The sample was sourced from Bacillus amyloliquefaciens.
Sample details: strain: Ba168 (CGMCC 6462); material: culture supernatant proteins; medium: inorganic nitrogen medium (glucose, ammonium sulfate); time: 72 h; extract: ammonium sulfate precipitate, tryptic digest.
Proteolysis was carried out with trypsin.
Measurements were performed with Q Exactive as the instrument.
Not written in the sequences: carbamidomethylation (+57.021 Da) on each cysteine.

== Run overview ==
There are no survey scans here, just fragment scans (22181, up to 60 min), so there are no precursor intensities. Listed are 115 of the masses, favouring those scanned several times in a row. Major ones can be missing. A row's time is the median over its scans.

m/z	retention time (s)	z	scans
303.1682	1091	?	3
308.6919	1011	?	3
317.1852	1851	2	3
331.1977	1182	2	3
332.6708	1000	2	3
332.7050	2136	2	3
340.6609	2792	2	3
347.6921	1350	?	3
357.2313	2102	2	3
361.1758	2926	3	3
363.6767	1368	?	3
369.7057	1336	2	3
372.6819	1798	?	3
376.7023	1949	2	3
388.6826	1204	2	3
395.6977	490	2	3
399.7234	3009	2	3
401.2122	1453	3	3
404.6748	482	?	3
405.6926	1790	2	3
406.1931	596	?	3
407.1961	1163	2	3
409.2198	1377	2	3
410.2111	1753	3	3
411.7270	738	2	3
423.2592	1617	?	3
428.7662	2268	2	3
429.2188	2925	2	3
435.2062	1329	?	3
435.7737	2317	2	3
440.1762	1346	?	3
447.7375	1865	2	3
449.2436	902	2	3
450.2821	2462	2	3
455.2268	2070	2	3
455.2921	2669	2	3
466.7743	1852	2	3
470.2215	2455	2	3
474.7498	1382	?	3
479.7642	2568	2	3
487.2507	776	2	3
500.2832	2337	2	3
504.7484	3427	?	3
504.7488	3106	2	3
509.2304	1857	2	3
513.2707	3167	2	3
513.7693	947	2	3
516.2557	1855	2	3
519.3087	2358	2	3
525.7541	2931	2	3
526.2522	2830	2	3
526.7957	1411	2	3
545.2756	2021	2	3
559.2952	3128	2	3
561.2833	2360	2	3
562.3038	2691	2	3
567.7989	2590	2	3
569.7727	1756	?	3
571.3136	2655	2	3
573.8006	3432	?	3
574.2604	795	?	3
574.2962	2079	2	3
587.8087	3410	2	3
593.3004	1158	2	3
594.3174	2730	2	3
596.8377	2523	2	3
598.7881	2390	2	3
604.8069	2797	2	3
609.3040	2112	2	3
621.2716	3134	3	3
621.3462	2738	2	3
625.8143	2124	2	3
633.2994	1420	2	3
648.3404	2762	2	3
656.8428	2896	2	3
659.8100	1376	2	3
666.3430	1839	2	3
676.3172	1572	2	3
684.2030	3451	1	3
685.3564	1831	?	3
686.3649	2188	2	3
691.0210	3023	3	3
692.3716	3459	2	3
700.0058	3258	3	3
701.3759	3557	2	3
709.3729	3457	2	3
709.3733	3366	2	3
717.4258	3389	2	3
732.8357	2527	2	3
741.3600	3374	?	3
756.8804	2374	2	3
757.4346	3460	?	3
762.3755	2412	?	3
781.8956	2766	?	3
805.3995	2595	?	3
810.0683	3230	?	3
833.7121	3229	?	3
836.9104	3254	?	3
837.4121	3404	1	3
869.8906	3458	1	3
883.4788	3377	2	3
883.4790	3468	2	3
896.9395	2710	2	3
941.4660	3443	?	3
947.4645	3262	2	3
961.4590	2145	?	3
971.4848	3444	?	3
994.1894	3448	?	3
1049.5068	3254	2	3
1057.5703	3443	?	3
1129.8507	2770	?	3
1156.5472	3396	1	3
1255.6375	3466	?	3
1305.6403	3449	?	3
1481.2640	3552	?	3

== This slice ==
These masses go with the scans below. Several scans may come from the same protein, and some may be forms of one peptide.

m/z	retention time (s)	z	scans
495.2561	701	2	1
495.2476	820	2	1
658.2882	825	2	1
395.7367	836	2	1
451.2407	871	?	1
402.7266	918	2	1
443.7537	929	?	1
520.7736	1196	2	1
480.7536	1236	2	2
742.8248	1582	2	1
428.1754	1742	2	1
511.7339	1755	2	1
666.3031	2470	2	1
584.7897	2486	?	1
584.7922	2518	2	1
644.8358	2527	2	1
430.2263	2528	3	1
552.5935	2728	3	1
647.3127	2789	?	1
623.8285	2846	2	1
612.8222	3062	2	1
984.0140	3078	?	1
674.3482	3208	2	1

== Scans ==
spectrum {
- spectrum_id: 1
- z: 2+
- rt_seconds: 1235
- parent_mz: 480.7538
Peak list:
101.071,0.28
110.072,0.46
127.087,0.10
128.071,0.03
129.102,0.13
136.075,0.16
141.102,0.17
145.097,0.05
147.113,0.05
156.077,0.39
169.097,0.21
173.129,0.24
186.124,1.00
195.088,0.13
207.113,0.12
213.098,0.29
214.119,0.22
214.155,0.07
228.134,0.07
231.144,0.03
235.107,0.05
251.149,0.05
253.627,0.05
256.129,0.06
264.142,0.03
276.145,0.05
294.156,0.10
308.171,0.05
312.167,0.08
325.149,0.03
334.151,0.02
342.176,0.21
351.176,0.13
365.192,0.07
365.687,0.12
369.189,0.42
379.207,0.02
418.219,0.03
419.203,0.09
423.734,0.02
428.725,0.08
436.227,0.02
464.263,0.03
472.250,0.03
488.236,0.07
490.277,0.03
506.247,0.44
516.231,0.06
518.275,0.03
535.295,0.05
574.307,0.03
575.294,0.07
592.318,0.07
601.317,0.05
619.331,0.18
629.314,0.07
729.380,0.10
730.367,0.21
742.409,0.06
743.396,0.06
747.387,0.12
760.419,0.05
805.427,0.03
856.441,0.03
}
Fragment matches: 156.077 y1, 213.098 y2, 312.167 y3, 369.189 y4, 506.247 y5, 253.627 y5^2+, 619.331 y6, 747.387 y7, 423.734 y8^2+, 214.119 b2, 342.176 b3, 592.318 b5, 805.427 b8, 195.088 y2-18, 294.156 y3-18, 351.176 y4-18, 730.367 y7-17, 365.687 y7-17^2+, 325.149 b3-17, 574.307 b5-18, 575.294 b5-17, 186.124 a2, 228.134 internal-VQ, 251.149 internal-IH, 308.171 internal-IHG, 379.207 internal-QIH, 101.071 Imm-Q, 110.072 Imm-H
Putative peptide: NVQIHGVGH
Posterior probability: 99%
Protein: Lipase (R9XUI2)

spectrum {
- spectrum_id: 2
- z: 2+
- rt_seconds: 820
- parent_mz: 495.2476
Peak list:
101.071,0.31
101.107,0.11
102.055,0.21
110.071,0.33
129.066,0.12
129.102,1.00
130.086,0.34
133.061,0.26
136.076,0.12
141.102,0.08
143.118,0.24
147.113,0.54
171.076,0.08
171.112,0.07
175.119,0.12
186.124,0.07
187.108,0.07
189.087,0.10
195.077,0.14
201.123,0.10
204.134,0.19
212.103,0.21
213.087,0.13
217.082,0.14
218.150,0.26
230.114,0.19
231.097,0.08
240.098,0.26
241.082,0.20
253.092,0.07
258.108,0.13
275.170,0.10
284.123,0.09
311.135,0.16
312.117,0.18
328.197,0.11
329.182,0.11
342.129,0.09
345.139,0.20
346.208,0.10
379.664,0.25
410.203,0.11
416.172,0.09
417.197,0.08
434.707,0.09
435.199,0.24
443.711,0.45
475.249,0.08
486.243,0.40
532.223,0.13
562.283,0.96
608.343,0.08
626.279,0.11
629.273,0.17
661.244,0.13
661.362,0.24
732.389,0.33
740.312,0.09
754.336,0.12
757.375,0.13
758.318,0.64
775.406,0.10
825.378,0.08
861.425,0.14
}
Fragment matches: 147.113 y1, 218.150 y2, 346.208 y3, 475.249 y4, 562.283 y5, 732.389 y7, 861.425 y8, 258.108 b2, 129.102 y1-18, 130.086 y1-17, 201.123 y2-17, 328.197 y3-18, 329.182 y3-17, 240.098 b2-18, 241.082 b2-17, 311.135 b3-18, 312.117 b3-17, 410.203 b4-18, 626.279 b6-18, 754.336 b7-18, 825.378 b8-18, 101.071 a1, 230.114 a2, 486.243 precursor-18^2+, 143.118 internal-AV-28, 171.112 internal-AV, 187.108 internal-VS, 189.087 internal-SE-28, 217.082 internal-SE, 345.139 internal-SEQ, 101.107 Imm-K, 102.055 Imm-E
Putative peptide: QEAVSEQAK
Posterior probability: 99%
Protein: 4-hydroxy-3-methylbut-2-enyl diphosphate reductase (ispH, A0AAP3YBH6)

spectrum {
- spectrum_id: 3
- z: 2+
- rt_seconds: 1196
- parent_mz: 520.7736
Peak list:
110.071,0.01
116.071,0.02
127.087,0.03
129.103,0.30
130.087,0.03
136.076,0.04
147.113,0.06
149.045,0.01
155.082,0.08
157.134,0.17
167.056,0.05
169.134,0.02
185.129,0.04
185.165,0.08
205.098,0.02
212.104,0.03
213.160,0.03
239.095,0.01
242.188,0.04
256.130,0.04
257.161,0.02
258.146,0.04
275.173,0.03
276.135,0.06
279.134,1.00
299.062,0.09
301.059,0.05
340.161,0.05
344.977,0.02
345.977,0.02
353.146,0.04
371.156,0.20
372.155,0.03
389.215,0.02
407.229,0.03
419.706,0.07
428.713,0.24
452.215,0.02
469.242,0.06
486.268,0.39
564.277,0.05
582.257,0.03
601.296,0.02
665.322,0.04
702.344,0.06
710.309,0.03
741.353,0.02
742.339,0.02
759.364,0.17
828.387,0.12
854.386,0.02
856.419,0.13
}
Fragment matches: 147.113 y1, 275.173 y2, 389.215 y3, 486.268 y4, 601.296 y5, 702.344 y6, 759.364 y7, 856.419 y8, 428.713 y8^2+, 185.129 b2, 129.103 y1-18, 130.087 y1-17, 257.161 y2-18, 258.146 y2-17, 469.242 y4-17, 741.353 y7-18, 742.339 y7-17, 419.706 y8-18^2+, 157.134 a2, 256.130 internal-PGT, 340.161 internal-PNQ, 371.156 internal-PGTD, 582.257 internal-PGTDPN
Putative peptide: ALPGTDPNQK
Posterior probability: 99%
Protein: Lipase (R9XUI2)

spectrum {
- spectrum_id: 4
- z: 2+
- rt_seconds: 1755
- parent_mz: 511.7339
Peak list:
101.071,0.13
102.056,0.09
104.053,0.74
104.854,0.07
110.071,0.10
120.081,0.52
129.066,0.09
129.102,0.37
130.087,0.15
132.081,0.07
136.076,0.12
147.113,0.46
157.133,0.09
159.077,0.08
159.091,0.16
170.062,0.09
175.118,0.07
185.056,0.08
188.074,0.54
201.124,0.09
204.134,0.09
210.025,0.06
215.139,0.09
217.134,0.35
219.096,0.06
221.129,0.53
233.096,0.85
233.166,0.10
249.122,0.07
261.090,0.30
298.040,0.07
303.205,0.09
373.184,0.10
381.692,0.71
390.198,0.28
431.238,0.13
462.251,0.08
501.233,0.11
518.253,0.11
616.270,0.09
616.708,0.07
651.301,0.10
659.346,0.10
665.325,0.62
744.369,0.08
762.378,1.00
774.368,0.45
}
Fragment matches: 147.113 y1, 390.198 y3, 518.253 y4, 665.325 y5, 762.378 y6, 381.692 y6^2+, 261.090 b2, 129.102 y1-18, 130.087 y1-17, 501.233 y4-17, 744.369 y6-18, 373.184 y6-17^2+, 233.096 a2, 616.270 internal-PFQNE, 101.071 Imm-Q, 102.056 Imm-E, 104.053 Imm-M, 120.081 Imm-F
Putative peptide: MEPFQNEK
Posterior probability: 90%
Protein: Oligopeptide ABC transporter substrate-binding protein (BKP66_02950, A0AAP7N984)

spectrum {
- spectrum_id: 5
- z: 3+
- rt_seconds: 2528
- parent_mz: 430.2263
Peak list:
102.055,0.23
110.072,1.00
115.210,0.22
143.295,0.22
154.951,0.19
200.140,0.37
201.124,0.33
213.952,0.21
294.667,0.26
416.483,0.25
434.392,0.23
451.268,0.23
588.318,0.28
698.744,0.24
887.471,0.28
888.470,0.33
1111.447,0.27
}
Fragment matches: 451.268 y3, 588.318 y4, 294.667 y4^2+, 887.471 y7, 110.072 Imm-H
Putative peptide: SSNIADIHYIR
Posterior probability: 90%
Protein: UTP--glucose-1-phosphate uridylyltransferase (BKP66_08000, A0AAP7N7K4)

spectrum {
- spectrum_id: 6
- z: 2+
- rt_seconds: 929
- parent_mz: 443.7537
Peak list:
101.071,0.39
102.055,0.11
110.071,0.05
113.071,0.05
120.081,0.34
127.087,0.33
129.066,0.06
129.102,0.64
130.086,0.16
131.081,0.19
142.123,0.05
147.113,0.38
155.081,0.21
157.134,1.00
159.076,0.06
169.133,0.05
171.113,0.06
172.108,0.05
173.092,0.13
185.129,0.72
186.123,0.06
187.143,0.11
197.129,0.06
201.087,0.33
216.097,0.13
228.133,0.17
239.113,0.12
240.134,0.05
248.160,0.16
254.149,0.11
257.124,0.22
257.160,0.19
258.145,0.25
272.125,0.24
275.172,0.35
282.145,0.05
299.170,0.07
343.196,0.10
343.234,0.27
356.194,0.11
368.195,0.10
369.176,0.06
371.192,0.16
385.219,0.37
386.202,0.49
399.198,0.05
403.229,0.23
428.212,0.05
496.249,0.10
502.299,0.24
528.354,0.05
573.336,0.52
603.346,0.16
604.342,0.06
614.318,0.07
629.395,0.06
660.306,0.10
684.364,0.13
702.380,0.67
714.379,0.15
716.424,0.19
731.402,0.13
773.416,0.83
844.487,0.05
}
Fragment matches: 147.113 y1, 275.172 y2, 403.229 y3, 502.299 y4, 573.336 y5, 702.380 y6, 773.416 y7, 185.129 b2, 129.102 y1-18, 130.086 y1-17, 257.160 y2-18, 258.145 y2-17, 385.219 y3-18, 386.202 y3-17, 684.364 y6-18, 157.134 a2, 171.113 internal-AV, 173.092 internal-AE-28, 201.087 internal-AE, 228.133 internal-VQ, 257.124 internal-QQ, 272.125 internal-AEA, 299.170 internal-AVQ, 356.194 internal-VQQ, 371.192 internal-AEAV, 428.212 internal-EAVQ, 101.071 Imm-Q, 102.055 Imm-E
Putative peptide: IAEAVQQK
Posterior probability: 99%
Protein: Oligopeptide ABC transporter substrate-binding protein (BKP66_02950, A0AAP7N984)

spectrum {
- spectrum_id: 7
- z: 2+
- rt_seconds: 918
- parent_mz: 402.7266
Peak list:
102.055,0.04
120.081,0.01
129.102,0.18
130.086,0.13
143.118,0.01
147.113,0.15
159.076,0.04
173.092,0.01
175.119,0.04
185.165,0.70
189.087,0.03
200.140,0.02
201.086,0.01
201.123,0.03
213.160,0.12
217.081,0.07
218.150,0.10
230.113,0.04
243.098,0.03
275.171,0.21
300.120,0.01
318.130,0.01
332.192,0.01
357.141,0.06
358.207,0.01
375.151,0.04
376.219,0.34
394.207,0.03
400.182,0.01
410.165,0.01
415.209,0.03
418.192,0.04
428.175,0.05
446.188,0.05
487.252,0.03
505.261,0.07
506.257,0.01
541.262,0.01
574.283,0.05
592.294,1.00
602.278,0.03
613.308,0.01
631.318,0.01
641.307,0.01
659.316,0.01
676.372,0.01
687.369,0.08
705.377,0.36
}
Fragment matches: 147.113 y1, 218.150 y2, 275.171 y3, 376.219 y4, 505.261 y5, 592.294 y6, 705.377 y7, 213.160 b2, 129.102 y1-18, 130.086 y1-17, 200.140 y2-18, 201.123 y2-17, 358.207 y4-18, 487.252 y5-18, 574.283 y6-18, 687.369 y7-18, 185.165 a2, 159.076 internal-TG, 189.087 internal-SE-28, 217.081 internal-SE, 230.113 internal-TGA, 300.120 internal-SET-18, 318.130 internal-SET, 375.151 internal-SETG, 102.055 Imm-E
Putative peptide: VLSETGAK
Posterior probability: 99%
Protein: Lipase (R9XUI2)

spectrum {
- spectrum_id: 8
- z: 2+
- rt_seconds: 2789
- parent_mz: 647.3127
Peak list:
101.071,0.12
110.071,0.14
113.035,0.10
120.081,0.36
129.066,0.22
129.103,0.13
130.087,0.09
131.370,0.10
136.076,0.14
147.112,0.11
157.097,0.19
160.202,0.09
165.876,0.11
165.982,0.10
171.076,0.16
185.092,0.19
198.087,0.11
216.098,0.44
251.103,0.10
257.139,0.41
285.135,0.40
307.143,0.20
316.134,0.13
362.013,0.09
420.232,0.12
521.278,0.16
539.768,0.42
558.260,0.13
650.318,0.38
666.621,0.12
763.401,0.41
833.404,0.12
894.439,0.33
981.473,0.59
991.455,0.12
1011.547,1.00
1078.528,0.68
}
Fragment matches: 147.112 y1, 307.143 y2, 420.232 y3, 521.278 y4, 650.318 y5, 763.401 y6, 894.439 y7, 981.473 y8, 1078.528 y9, 539.768 y9^2+, 216.098 b2, 129.103 y1-18, 130.087 y1-17, 198.087 b2-18, 157.097 internal-PS-28, 185.092 internal-PS, 316.134 internal-PSM, 558.260 internal-PSMIE
Putative peptide: TNPSMIETLCK
Posterior probability: 99%
Protein: ATP-dependent dethiobiotin synthetase BioD (bioD, Q70JZ0)

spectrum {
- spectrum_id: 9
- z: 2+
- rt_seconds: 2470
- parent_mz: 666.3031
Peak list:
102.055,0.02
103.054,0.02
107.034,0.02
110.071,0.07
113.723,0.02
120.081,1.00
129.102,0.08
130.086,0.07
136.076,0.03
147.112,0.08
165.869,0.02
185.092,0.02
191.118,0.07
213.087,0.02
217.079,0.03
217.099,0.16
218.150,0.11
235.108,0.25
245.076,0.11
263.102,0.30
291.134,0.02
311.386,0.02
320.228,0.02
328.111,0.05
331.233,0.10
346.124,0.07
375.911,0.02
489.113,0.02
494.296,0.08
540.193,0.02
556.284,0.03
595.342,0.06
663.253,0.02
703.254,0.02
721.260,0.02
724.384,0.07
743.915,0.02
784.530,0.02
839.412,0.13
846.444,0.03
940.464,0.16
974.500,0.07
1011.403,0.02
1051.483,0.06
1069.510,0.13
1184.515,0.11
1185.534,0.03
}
Fragment matches: 147.112 y1, 218.150 y2, 331.233 y3, 494.296 y4, 595.342 y5, 724.384 y6, 839.412 y7, 940.464 y8, 1069.510 y9, 1184.515 y10, 263.102 b2, 129.102 y1-18, 130.086 y1-17, 1051.483 y9-18, 235.108 a2, 245.076 internal-DE, 328.111 internal-DET-18, 346.124 internal-DET, 102.055 Imm-E, 120.081 Imm-F, 136.076 Imm-Y
Putative peptide: FDETDETYLAK
Posterior probability: 99%
Protein: GAF domain-containing protein (PV946_04315, A0AAP3YD71)

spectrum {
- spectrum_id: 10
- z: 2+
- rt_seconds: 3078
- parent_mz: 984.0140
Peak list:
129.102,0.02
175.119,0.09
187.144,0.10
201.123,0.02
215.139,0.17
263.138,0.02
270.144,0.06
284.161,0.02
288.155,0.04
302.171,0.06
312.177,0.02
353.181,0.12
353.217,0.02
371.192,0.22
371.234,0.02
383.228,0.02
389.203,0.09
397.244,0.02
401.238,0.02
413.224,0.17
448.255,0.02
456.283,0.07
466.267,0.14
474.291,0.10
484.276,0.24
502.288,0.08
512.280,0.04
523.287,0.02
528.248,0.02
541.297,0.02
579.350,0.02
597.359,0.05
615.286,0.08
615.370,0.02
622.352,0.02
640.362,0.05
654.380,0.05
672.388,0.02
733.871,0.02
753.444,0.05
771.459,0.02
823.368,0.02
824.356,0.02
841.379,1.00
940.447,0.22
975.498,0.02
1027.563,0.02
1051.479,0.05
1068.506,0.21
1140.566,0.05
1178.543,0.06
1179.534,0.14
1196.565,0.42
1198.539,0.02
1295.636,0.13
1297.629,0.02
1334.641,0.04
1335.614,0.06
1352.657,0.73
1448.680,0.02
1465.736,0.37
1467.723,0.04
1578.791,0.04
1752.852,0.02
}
Fragment matches: 175.119 y1, 312.177 y2, 413.224 y3, 528.248 y4, 615.286 y5, 841.379 y7, 940.447 y8, 1068.506 y9, 1196.565 y10, 1295.636 y11, 1352.657 y12, 1465.736 y13, 215.139 b2, 302.171 b3, 389.203 b4, 502.288 b5, 615.370 b6, 672.388 b7, 771.459 b8, 823.368 y7-18, 824.356 y7-17, 1051.479 y9-17, 1178.543 y10-18, 1179.534 y10-17, 1334.641 y12-18, 284.161 b3-18, 371.192 b4-18, 484.276 b5-18, 597.359 b6-18, 654.380 b7-18, 753.444 b8-18, 187.144 a2, 474.291 a5, 975.498 precursor-17^2+, 201.123 internal-LS, 270.144 internal-LSS-18, 288.155 internal-LSS, 401.238 internal-LSSI
Putative peptide: TLSSIIGVQQVPESDTHR
Posterior probability: 99%
Protein: UTP--glucose-1-phosphate uridylyltransferase (BKP66_08000, A0AAP7N7K4)

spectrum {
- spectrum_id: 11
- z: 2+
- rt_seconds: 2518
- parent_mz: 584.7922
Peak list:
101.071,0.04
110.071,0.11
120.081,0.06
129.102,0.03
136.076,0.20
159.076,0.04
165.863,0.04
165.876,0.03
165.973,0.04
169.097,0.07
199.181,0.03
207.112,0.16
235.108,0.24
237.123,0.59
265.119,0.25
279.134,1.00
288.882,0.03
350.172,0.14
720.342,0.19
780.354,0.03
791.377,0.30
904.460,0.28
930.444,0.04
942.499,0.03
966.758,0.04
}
Fragment matches: 720.342 y6, 791.377 y7, 904.460 y8, 265.119 b2, 237.123 a2, 159.076 internal-AS, 101.071 Imm-Q, 136.076 Imm-Y
Putative peptide: TYLASQGWSR
Posterior probability: 90%
Protein: Lipase (R9XUI2)

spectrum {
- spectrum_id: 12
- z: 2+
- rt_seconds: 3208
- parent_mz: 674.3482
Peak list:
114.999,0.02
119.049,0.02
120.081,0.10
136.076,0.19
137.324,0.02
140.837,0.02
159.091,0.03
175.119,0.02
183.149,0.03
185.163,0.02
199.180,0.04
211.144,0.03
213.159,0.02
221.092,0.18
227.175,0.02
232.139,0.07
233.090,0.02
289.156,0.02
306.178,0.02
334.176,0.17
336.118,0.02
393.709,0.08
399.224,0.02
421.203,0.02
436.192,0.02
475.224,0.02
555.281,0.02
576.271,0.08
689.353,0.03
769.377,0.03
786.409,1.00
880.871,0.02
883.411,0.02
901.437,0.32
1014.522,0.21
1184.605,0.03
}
Fragment matches: 175.119 y1, 232.139 y2, 475.224 y4, 576.271 y5, 689.353 y6, 786.409 y7, 393.709 y7^2+, 901.437 y8, 1014.522 y9, 221.092 b2, 334.176 b3, 769.377 y7-17, 306.178 a3, 183.149 internal-PL-28, 199.180 internal-II-28, 211.144 internal-PL, 227.175 internal-II, 399.224 internal-GIID, 555.281 internal-PLTNE, 136.076 Imm-Y
Putative peptide: YGIIDPLTNEGR
Posterior probability: 99%
Protein: UTP--glucose-1-phosphate uridylyltransferase (BKP66_08000, A0AAP7N7K4)

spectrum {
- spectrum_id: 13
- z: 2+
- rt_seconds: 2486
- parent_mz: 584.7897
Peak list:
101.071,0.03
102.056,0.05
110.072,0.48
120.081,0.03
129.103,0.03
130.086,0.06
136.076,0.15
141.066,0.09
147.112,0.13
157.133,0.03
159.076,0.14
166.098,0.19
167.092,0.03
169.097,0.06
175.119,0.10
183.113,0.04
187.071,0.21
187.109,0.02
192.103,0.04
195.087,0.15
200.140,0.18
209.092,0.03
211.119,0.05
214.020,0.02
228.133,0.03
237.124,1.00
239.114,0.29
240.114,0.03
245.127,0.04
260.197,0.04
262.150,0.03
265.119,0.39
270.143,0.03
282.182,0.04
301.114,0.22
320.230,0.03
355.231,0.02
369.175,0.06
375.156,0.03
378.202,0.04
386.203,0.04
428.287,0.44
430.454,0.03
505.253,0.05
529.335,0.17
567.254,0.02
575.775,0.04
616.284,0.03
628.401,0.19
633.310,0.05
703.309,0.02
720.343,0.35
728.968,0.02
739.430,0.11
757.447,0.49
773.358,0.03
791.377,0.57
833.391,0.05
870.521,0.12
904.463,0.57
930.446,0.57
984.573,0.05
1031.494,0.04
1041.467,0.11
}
Same precursor as scan 11. Recurring here: that scan's b2, y6, y7 and y8.
Fragment matches: 175.119 y1, 262.150 y2, 505.253 y4, 633.310 y5, 720.343 y6, 791.377 y7, 904.463 y8, 265.119 b2, 378.202 b3, 245.127 y2-17, 616.284 y5-17, 703.309 y6-17, 237.124 a2, 101.071 Imm-Q, 136.076 Imm-Y
Putative peptide: TYLASQGWSR
Posterior probability: 99%
Protein: Lipase (R9XUI2)

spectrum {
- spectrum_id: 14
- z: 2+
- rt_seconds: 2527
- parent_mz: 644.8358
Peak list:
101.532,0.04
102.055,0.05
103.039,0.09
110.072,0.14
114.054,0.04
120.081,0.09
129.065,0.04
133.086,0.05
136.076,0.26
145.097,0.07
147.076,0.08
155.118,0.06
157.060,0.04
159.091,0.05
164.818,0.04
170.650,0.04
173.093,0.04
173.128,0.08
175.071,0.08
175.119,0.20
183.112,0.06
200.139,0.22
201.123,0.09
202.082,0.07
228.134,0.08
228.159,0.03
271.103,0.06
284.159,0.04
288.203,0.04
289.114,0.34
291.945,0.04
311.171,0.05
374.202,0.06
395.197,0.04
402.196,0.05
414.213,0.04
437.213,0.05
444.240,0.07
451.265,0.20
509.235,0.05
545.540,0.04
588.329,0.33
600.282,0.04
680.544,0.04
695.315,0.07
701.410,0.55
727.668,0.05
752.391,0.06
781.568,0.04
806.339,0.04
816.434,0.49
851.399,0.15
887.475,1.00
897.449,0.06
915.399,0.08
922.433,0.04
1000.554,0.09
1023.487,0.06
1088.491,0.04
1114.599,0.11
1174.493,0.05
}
The same neutral mass as scan 5, at another charge and at about the same time. Shared peaks include scan 5's y3, y4 and y7.
Fragment matches: 175.119 y1, 288.203 y2, 451.265 y3, 588.329 y4, 701.410 y5, 816.434 y6, 887.475 y7, 444.240 y7^2+, 1000.554 y8, 1114.599 y9, 175.071 b2, 289.114 b3, 402.196 b4, 157.060 b2-18, 271.103 b3-18, 147.076 a2, 374.202 a4, 200.139 internal-NI-28, 202.082 internal-SN, 228.134 internal-NI, 414.213 internal-IHY, 437.213 internal-ADIH, 110.072 Imm-H, 136.076 Imm-Y
Putative peptide: SSNIADIHYIR
Posterior probability: 99%
Protein: UTP--glucose-1-phosphate uridylyltransferase (BKP66_08000, A0AAP7N7K4)

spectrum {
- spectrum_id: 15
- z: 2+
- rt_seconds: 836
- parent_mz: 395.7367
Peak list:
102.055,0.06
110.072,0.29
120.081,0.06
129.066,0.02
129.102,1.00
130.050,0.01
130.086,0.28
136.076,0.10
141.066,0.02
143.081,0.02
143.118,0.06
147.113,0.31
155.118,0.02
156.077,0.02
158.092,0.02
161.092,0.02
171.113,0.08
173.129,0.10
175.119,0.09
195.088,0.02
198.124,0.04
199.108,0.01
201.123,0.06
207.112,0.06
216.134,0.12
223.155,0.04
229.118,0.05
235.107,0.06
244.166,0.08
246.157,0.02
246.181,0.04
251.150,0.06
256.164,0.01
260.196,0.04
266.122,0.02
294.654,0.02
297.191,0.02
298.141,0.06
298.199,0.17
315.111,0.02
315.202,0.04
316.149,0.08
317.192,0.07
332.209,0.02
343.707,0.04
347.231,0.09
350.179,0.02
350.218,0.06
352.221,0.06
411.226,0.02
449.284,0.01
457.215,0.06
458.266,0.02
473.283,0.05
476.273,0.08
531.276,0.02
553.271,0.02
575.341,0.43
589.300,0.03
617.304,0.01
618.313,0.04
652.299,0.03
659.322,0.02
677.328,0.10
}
Fragment matches: 147.113 y1, 260.196 y2, 347.231 y3, 476.273 y4, 575.341 y5, 352.221 y6^2+, 216.134 b2, 315.202 b3, 531.276 b5, 129.102 y1-18, 130.086 y1-17, 458.266 y4-18, 343.707 y6-17^2+, 198.124 b2-18, 199.108 b2-17, 297.191 b3-18, 298.141 internal-VES-18, 316.149 internal-VES, 102.055 Imm-E
Putative peptide: SKVESIK
Posterior probability: 99%
Protein: YhcN/YlaJ family sporulation lipoprotein (BKP66_02075, A0AAP7N8X7)

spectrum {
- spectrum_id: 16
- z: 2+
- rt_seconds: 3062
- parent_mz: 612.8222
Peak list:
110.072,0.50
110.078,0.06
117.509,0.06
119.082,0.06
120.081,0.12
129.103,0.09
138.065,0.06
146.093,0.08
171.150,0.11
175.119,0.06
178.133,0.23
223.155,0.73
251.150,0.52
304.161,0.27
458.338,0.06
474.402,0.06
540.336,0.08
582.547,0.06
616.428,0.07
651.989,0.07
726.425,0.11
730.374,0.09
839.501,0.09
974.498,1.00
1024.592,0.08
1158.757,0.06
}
Fragment matches: 175.119 y1, 304.161 y2, 730.374 y6, 974.498 y8, 251.150 b2, 223.155 a2, 110.072 Imm-H, 120.081 Imm-F
Putative peptide: HLPFPITDER
Posterior probability: 90%
Protein: Thiol management oxidoreductase (PV946_10775, A0A9Q3QIT1)

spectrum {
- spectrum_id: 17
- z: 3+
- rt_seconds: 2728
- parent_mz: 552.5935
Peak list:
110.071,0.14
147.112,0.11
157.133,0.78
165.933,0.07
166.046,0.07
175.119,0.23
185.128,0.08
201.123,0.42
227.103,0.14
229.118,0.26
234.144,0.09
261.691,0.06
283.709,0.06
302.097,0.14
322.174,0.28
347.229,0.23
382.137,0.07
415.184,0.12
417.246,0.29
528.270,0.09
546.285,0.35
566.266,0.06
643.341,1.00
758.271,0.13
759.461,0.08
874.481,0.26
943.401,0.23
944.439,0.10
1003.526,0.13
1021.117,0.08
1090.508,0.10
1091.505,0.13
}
Fragment matches: 175.119 y1, 417.246 y3, 546.285 y4, 643.341 y5, 322.174 y5^2+, 1090.508 y9, 185.128 b2, 528.270 y4-18, 157.133 a2, 227.103 internal-PE, 382.137 internal-EDH, 110.071 Imm-H, 1091.505 y9 13C
Putative peptide: AIEDHFDNAPELER
Posterior probability: 90%
Protein: UTP--glucose-1-phosphate uridylyltransferase (BKP66_08000, A0AAP7N7K4)

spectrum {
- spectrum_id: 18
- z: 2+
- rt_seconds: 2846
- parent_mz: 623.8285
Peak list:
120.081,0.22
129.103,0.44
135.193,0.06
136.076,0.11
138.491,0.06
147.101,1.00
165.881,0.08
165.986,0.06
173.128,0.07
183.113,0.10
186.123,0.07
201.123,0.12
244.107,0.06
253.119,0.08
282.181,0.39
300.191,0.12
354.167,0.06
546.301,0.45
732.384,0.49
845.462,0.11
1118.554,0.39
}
Fragment matches: 546.301 y5, 732.384 y6, 845.462 y7, 1118.554 y10, 186.123 b2
Putative peptide: KGDTLWGLSNR
Posterior probability: 99%
Protein: LysM peptidoglycan-binding domain-containing protein (PV946_11750, A0AAP4DJD0)

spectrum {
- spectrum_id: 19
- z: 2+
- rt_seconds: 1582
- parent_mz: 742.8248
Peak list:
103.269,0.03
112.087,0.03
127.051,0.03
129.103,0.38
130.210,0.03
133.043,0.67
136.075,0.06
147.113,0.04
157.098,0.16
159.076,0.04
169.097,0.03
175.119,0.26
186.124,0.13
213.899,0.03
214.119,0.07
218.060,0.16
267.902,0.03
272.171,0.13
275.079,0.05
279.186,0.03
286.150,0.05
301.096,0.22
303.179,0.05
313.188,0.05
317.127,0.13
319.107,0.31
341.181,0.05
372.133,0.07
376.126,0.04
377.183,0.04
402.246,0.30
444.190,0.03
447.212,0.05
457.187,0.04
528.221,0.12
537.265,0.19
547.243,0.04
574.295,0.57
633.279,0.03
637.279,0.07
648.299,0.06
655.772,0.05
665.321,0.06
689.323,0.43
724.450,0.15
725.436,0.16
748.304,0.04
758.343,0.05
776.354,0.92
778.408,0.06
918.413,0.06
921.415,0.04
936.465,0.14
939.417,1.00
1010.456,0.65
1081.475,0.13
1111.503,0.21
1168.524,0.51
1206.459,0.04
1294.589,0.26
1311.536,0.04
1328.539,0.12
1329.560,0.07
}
Fragment matches: 175.119 y1, 303.179 y2, 402.246 y3, 574.295 y5, 689.323 y6, 776.354 y7, 939.417 y8, 1010.456 y9, 1111.503 y10, 1168.524 y11, 157.098 b2, 317.127 b3, 286.150 y2-17, 758.343 y7-18, 921.415 y8-18, 1311.536 y12-17, 655.772 y12-18^2+, 457.187 b5-18, 528.221 b6-18, 129.103 a2, 159.076 internal-GT, 218.060 internal-CG, 301.096 internal-CGT-18, 319.107 internal-CGT, 112.087 Imm-R-17, 133.043 Imm-C(cam), 136.075 Imm-Y
Putative peptide: GVCGTAYSN[Deamidated]GDVQR
Posterior probability: 99%
Protein: GAF domain-containing protein (PV946_04315, A0AAP3YD71)

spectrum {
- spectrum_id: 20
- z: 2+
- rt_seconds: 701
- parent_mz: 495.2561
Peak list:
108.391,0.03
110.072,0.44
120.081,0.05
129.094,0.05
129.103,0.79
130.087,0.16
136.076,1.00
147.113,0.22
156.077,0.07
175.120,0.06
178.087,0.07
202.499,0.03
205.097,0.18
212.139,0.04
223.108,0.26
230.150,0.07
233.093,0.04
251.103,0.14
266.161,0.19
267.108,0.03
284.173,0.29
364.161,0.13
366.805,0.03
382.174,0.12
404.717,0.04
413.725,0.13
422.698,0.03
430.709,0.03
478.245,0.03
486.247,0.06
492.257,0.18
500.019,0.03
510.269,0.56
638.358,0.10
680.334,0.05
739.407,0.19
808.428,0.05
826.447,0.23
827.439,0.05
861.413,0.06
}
Fragment matches: 147.113 y1, 284.173 y2, 510.269 y4, 638.358 y5, 739.407 y6, 826.447 y7, 413.725 y7^2+, 251.103 b2, 129.103 y1-18, 130.087 y1-17, 266.161 y2-18, 492.257 y4-18, 808.428 y7-18, 404.717 y7-18^2+, 233.093 b2-18, 223.108 a2, 486.247 precursor-18^2+, 212.139 internal-TK-18, 230.150 internal-TK, 267.108 internal-EH, 364.161 internal-PEH, 110.072 Imm-H, 136.076 Imm-Y
Putative peptide: YSTKPEHK
Posterior probability: 99%
Protein: Oligopeptide ABC transporter substrate-binding protein (BKP66_02950, A0AAP7N984)

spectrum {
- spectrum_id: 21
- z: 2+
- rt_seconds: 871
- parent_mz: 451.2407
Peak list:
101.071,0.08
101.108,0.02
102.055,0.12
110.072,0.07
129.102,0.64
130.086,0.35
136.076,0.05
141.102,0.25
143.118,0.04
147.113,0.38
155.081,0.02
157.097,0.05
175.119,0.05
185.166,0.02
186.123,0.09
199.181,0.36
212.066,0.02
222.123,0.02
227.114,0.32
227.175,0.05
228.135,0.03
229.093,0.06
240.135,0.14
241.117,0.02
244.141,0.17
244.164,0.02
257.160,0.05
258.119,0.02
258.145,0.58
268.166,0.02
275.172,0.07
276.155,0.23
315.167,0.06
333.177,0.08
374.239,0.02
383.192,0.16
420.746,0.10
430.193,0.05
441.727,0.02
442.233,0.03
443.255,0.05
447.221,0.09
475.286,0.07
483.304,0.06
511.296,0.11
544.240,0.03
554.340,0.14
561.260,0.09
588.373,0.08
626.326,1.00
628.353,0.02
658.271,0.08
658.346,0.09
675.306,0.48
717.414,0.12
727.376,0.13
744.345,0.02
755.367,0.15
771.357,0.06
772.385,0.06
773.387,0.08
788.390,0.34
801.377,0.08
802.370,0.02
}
Fragment matches: 147.113 y1, 276.155 y2, 658.346 y6, 244.141 b2, 511.296 b5, 626.326 b6, 755.367 b7, 129.102 y1-18, 130.086 y1-17, 258.145 y2-18, 227.114 b2-17, 483.304 a5, 727.376 a7, 442.233 precursor-18^2+, 155.081 internal-PG, 268.166 internal-PGL, 383.192 internal-PGLD, 101.108 Imm-K, 102.055 Imm-E
Putative peptide: SRPGLDEK
Posterior probability: 95%
Protein: ATP-dependent dethiobiotin synthetase BioD (bioD, Q70JZ0)

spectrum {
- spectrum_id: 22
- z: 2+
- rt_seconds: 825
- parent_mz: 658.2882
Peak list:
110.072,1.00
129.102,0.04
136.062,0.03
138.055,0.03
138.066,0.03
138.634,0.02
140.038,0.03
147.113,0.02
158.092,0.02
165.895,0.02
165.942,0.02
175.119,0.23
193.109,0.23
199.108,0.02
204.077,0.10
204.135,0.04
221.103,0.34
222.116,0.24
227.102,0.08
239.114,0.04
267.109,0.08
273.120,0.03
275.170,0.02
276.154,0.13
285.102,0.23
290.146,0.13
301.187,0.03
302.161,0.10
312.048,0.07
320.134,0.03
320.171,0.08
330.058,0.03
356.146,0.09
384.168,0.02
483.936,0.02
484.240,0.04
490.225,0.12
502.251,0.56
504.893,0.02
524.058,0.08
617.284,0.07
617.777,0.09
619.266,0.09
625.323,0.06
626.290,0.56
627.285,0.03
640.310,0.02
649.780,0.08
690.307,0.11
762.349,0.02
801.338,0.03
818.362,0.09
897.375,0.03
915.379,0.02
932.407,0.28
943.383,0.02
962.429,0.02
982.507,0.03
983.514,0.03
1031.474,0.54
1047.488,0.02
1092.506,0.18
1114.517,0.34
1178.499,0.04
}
Fragment matches: 175.119 y1, 290.146 y2, 490.225 y4, 619.266 y5, 1047.488 y9, 1178.499 y10, 897.375 b8, 158.092 y1-17, 273.120 y2-17, 649.780 precursor-17^2+, 110.072 Imm-H
Putative peptide: HMVNQSEAEDR
Posterior probability: 99%
Protein: Thiol management oxidoreductase (PV946_10775, A0A9Q3QIT1)

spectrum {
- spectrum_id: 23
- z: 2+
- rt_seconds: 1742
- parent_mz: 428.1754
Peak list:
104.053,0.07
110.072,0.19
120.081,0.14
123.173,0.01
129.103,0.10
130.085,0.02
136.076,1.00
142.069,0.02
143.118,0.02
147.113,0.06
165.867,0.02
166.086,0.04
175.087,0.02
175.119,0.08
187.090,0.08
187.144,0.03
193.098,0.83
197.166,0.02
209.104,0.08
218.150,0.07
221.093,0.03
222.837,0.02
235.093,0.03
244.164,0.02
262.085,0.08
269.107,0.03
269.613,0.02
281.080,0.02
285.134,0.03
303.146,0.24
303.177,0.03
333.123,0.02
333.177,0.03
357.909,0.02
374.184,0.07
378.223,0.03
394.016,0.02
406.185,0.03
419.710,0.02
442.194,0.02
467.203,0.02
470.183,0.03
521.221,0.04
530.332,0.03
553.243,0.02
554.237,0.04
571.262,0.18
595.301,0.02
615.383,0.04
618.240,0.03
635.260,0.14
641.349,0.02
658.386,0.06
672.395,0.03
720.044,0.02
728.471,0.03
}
Fragment matches: nothing assigned
Putative peptide: unknown

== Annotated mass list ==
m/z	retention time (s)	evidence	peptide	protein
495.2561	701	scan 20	YSTKPEHK	Oligopeptide ABC transporter substrate-binding protein (A0AAP7N984)
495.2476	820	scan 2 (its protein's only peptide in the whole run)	QEAVSEQAK	ispH (rests on one peptide)
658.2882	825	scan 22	HMVNQSEAEDR	Thiol management oxidoreductase (A0A9Q3QIT1)
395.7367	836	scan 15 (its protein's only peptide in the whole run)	SKVESIK	YhcN/YlaJ family sporulation lipoprotein (A0AAP7N8X7) (rests on one peptide)
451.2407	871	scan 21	SRPGLDEK	bioD
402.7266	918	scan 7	VLSETGAK	Lipase (R9XUI2)
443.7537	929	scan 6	IAEAVQQK	Oligopeptide ABC transporter substrate-binding protein (A0AAP7N984)
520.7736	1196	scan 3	ALPGTDPNQK	Lipase (R9XUI2)
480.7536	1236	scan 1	NVQIHGVGH	Lipase (R9XUI2)
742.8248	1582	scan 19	GVCGTAYSN[Deamidated]GDVQR	GAF domain-containing protein (A0AAP3YD71)
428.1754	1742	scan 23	unknown	-
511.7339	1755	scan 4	MEPFQNEK	Oligopeptide ABC transporter substrate-binding protein (A0AAP7N984)
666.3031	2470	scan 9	FDETDETYLAK	GAF domain-containing protein (A0AAP3YD71)
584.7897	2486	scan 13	TYLASQGWSR	Lipase (R9XUI2)
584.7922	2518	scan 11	TYLASQGWSR	Lipase (R9XUI2)
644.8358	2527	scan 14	SSNIADIHYIR	UTP--glucose-1-phosphate uridylyltransferase (A0AAP7N7K4)
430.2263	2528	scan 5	SSNIADIHYIR	UTP--glucose-1-phosphate uridylyltransferase (A0AAP7N7K4)
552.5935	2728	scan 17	AIEDHFDNAPELER	UTP--glucose-1-phosphate uridylyltransferase (A0AAP7N7K4)
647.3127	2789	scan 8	TNPSMIETLCK	bioD
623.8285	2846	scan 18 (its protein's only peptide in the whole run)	KGDTLWGLSNR	LysM peptidoglycan-binding domain-containing protein (A0AAP4DJD0) (rests on one peptide)
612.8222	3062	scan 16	HLPFPITDER	Thiol management oxidoreductase (A0A9Q3QIT1)
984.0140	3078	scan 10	TLSSIIGVQQVPESDTHR	UTP--glucose-1-phosphate uridylyltransferase (A0AAP7N7K4)
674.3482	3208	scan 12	YGIIDPLTNEGR	UTP--glucose-1-phosphate uridylyltransferase (A0AAP7N7K4)

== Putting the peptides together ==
- Scans 1, 3, 7, 11 and 13: 4 peptides of Lipase (R9XUI2). These scans cover residues 57-66, 95-102, 146-155 and 181-189 of its 214 residues.
- Scans 4, 6 and 20: 3 peptides of Oligopeptide ABC transporter substrate-binding protein (BKP66_02950, A0AAP7N984). These scans cover residues 303-310, 390-397 and 399-406 of its 539 residues.
- Scans 5, 10, 12, 14 and 17: 4 peptides of UTP--glucose-1-phosphate uridylyltransferase (BKP66_08000, A0AAP7N7K4). These scans cover residues 63-76, 93-103 and 152-181 of its 294 residues.
- Scans 8 and 21: 2 peptides of ATP-dependent dethiobiotin synthetase BioD (bioD, Q70JZ0). These scans cover residues 176-194 of its 233 residues.
- Scans 9 and 19: 2 peptides of GAF domain-containing protein (PV946_04315, A0AAP3YD71). These scans cover residues 82-95 and 140-150 of its 160 residues.
- Scans 16 and 22: 2 peptides of Thiol management oxidoreductase (PV946_10775, A0A9Q3QIT1). These scans cover residues 76-85 and 120-130 of its 132 residues.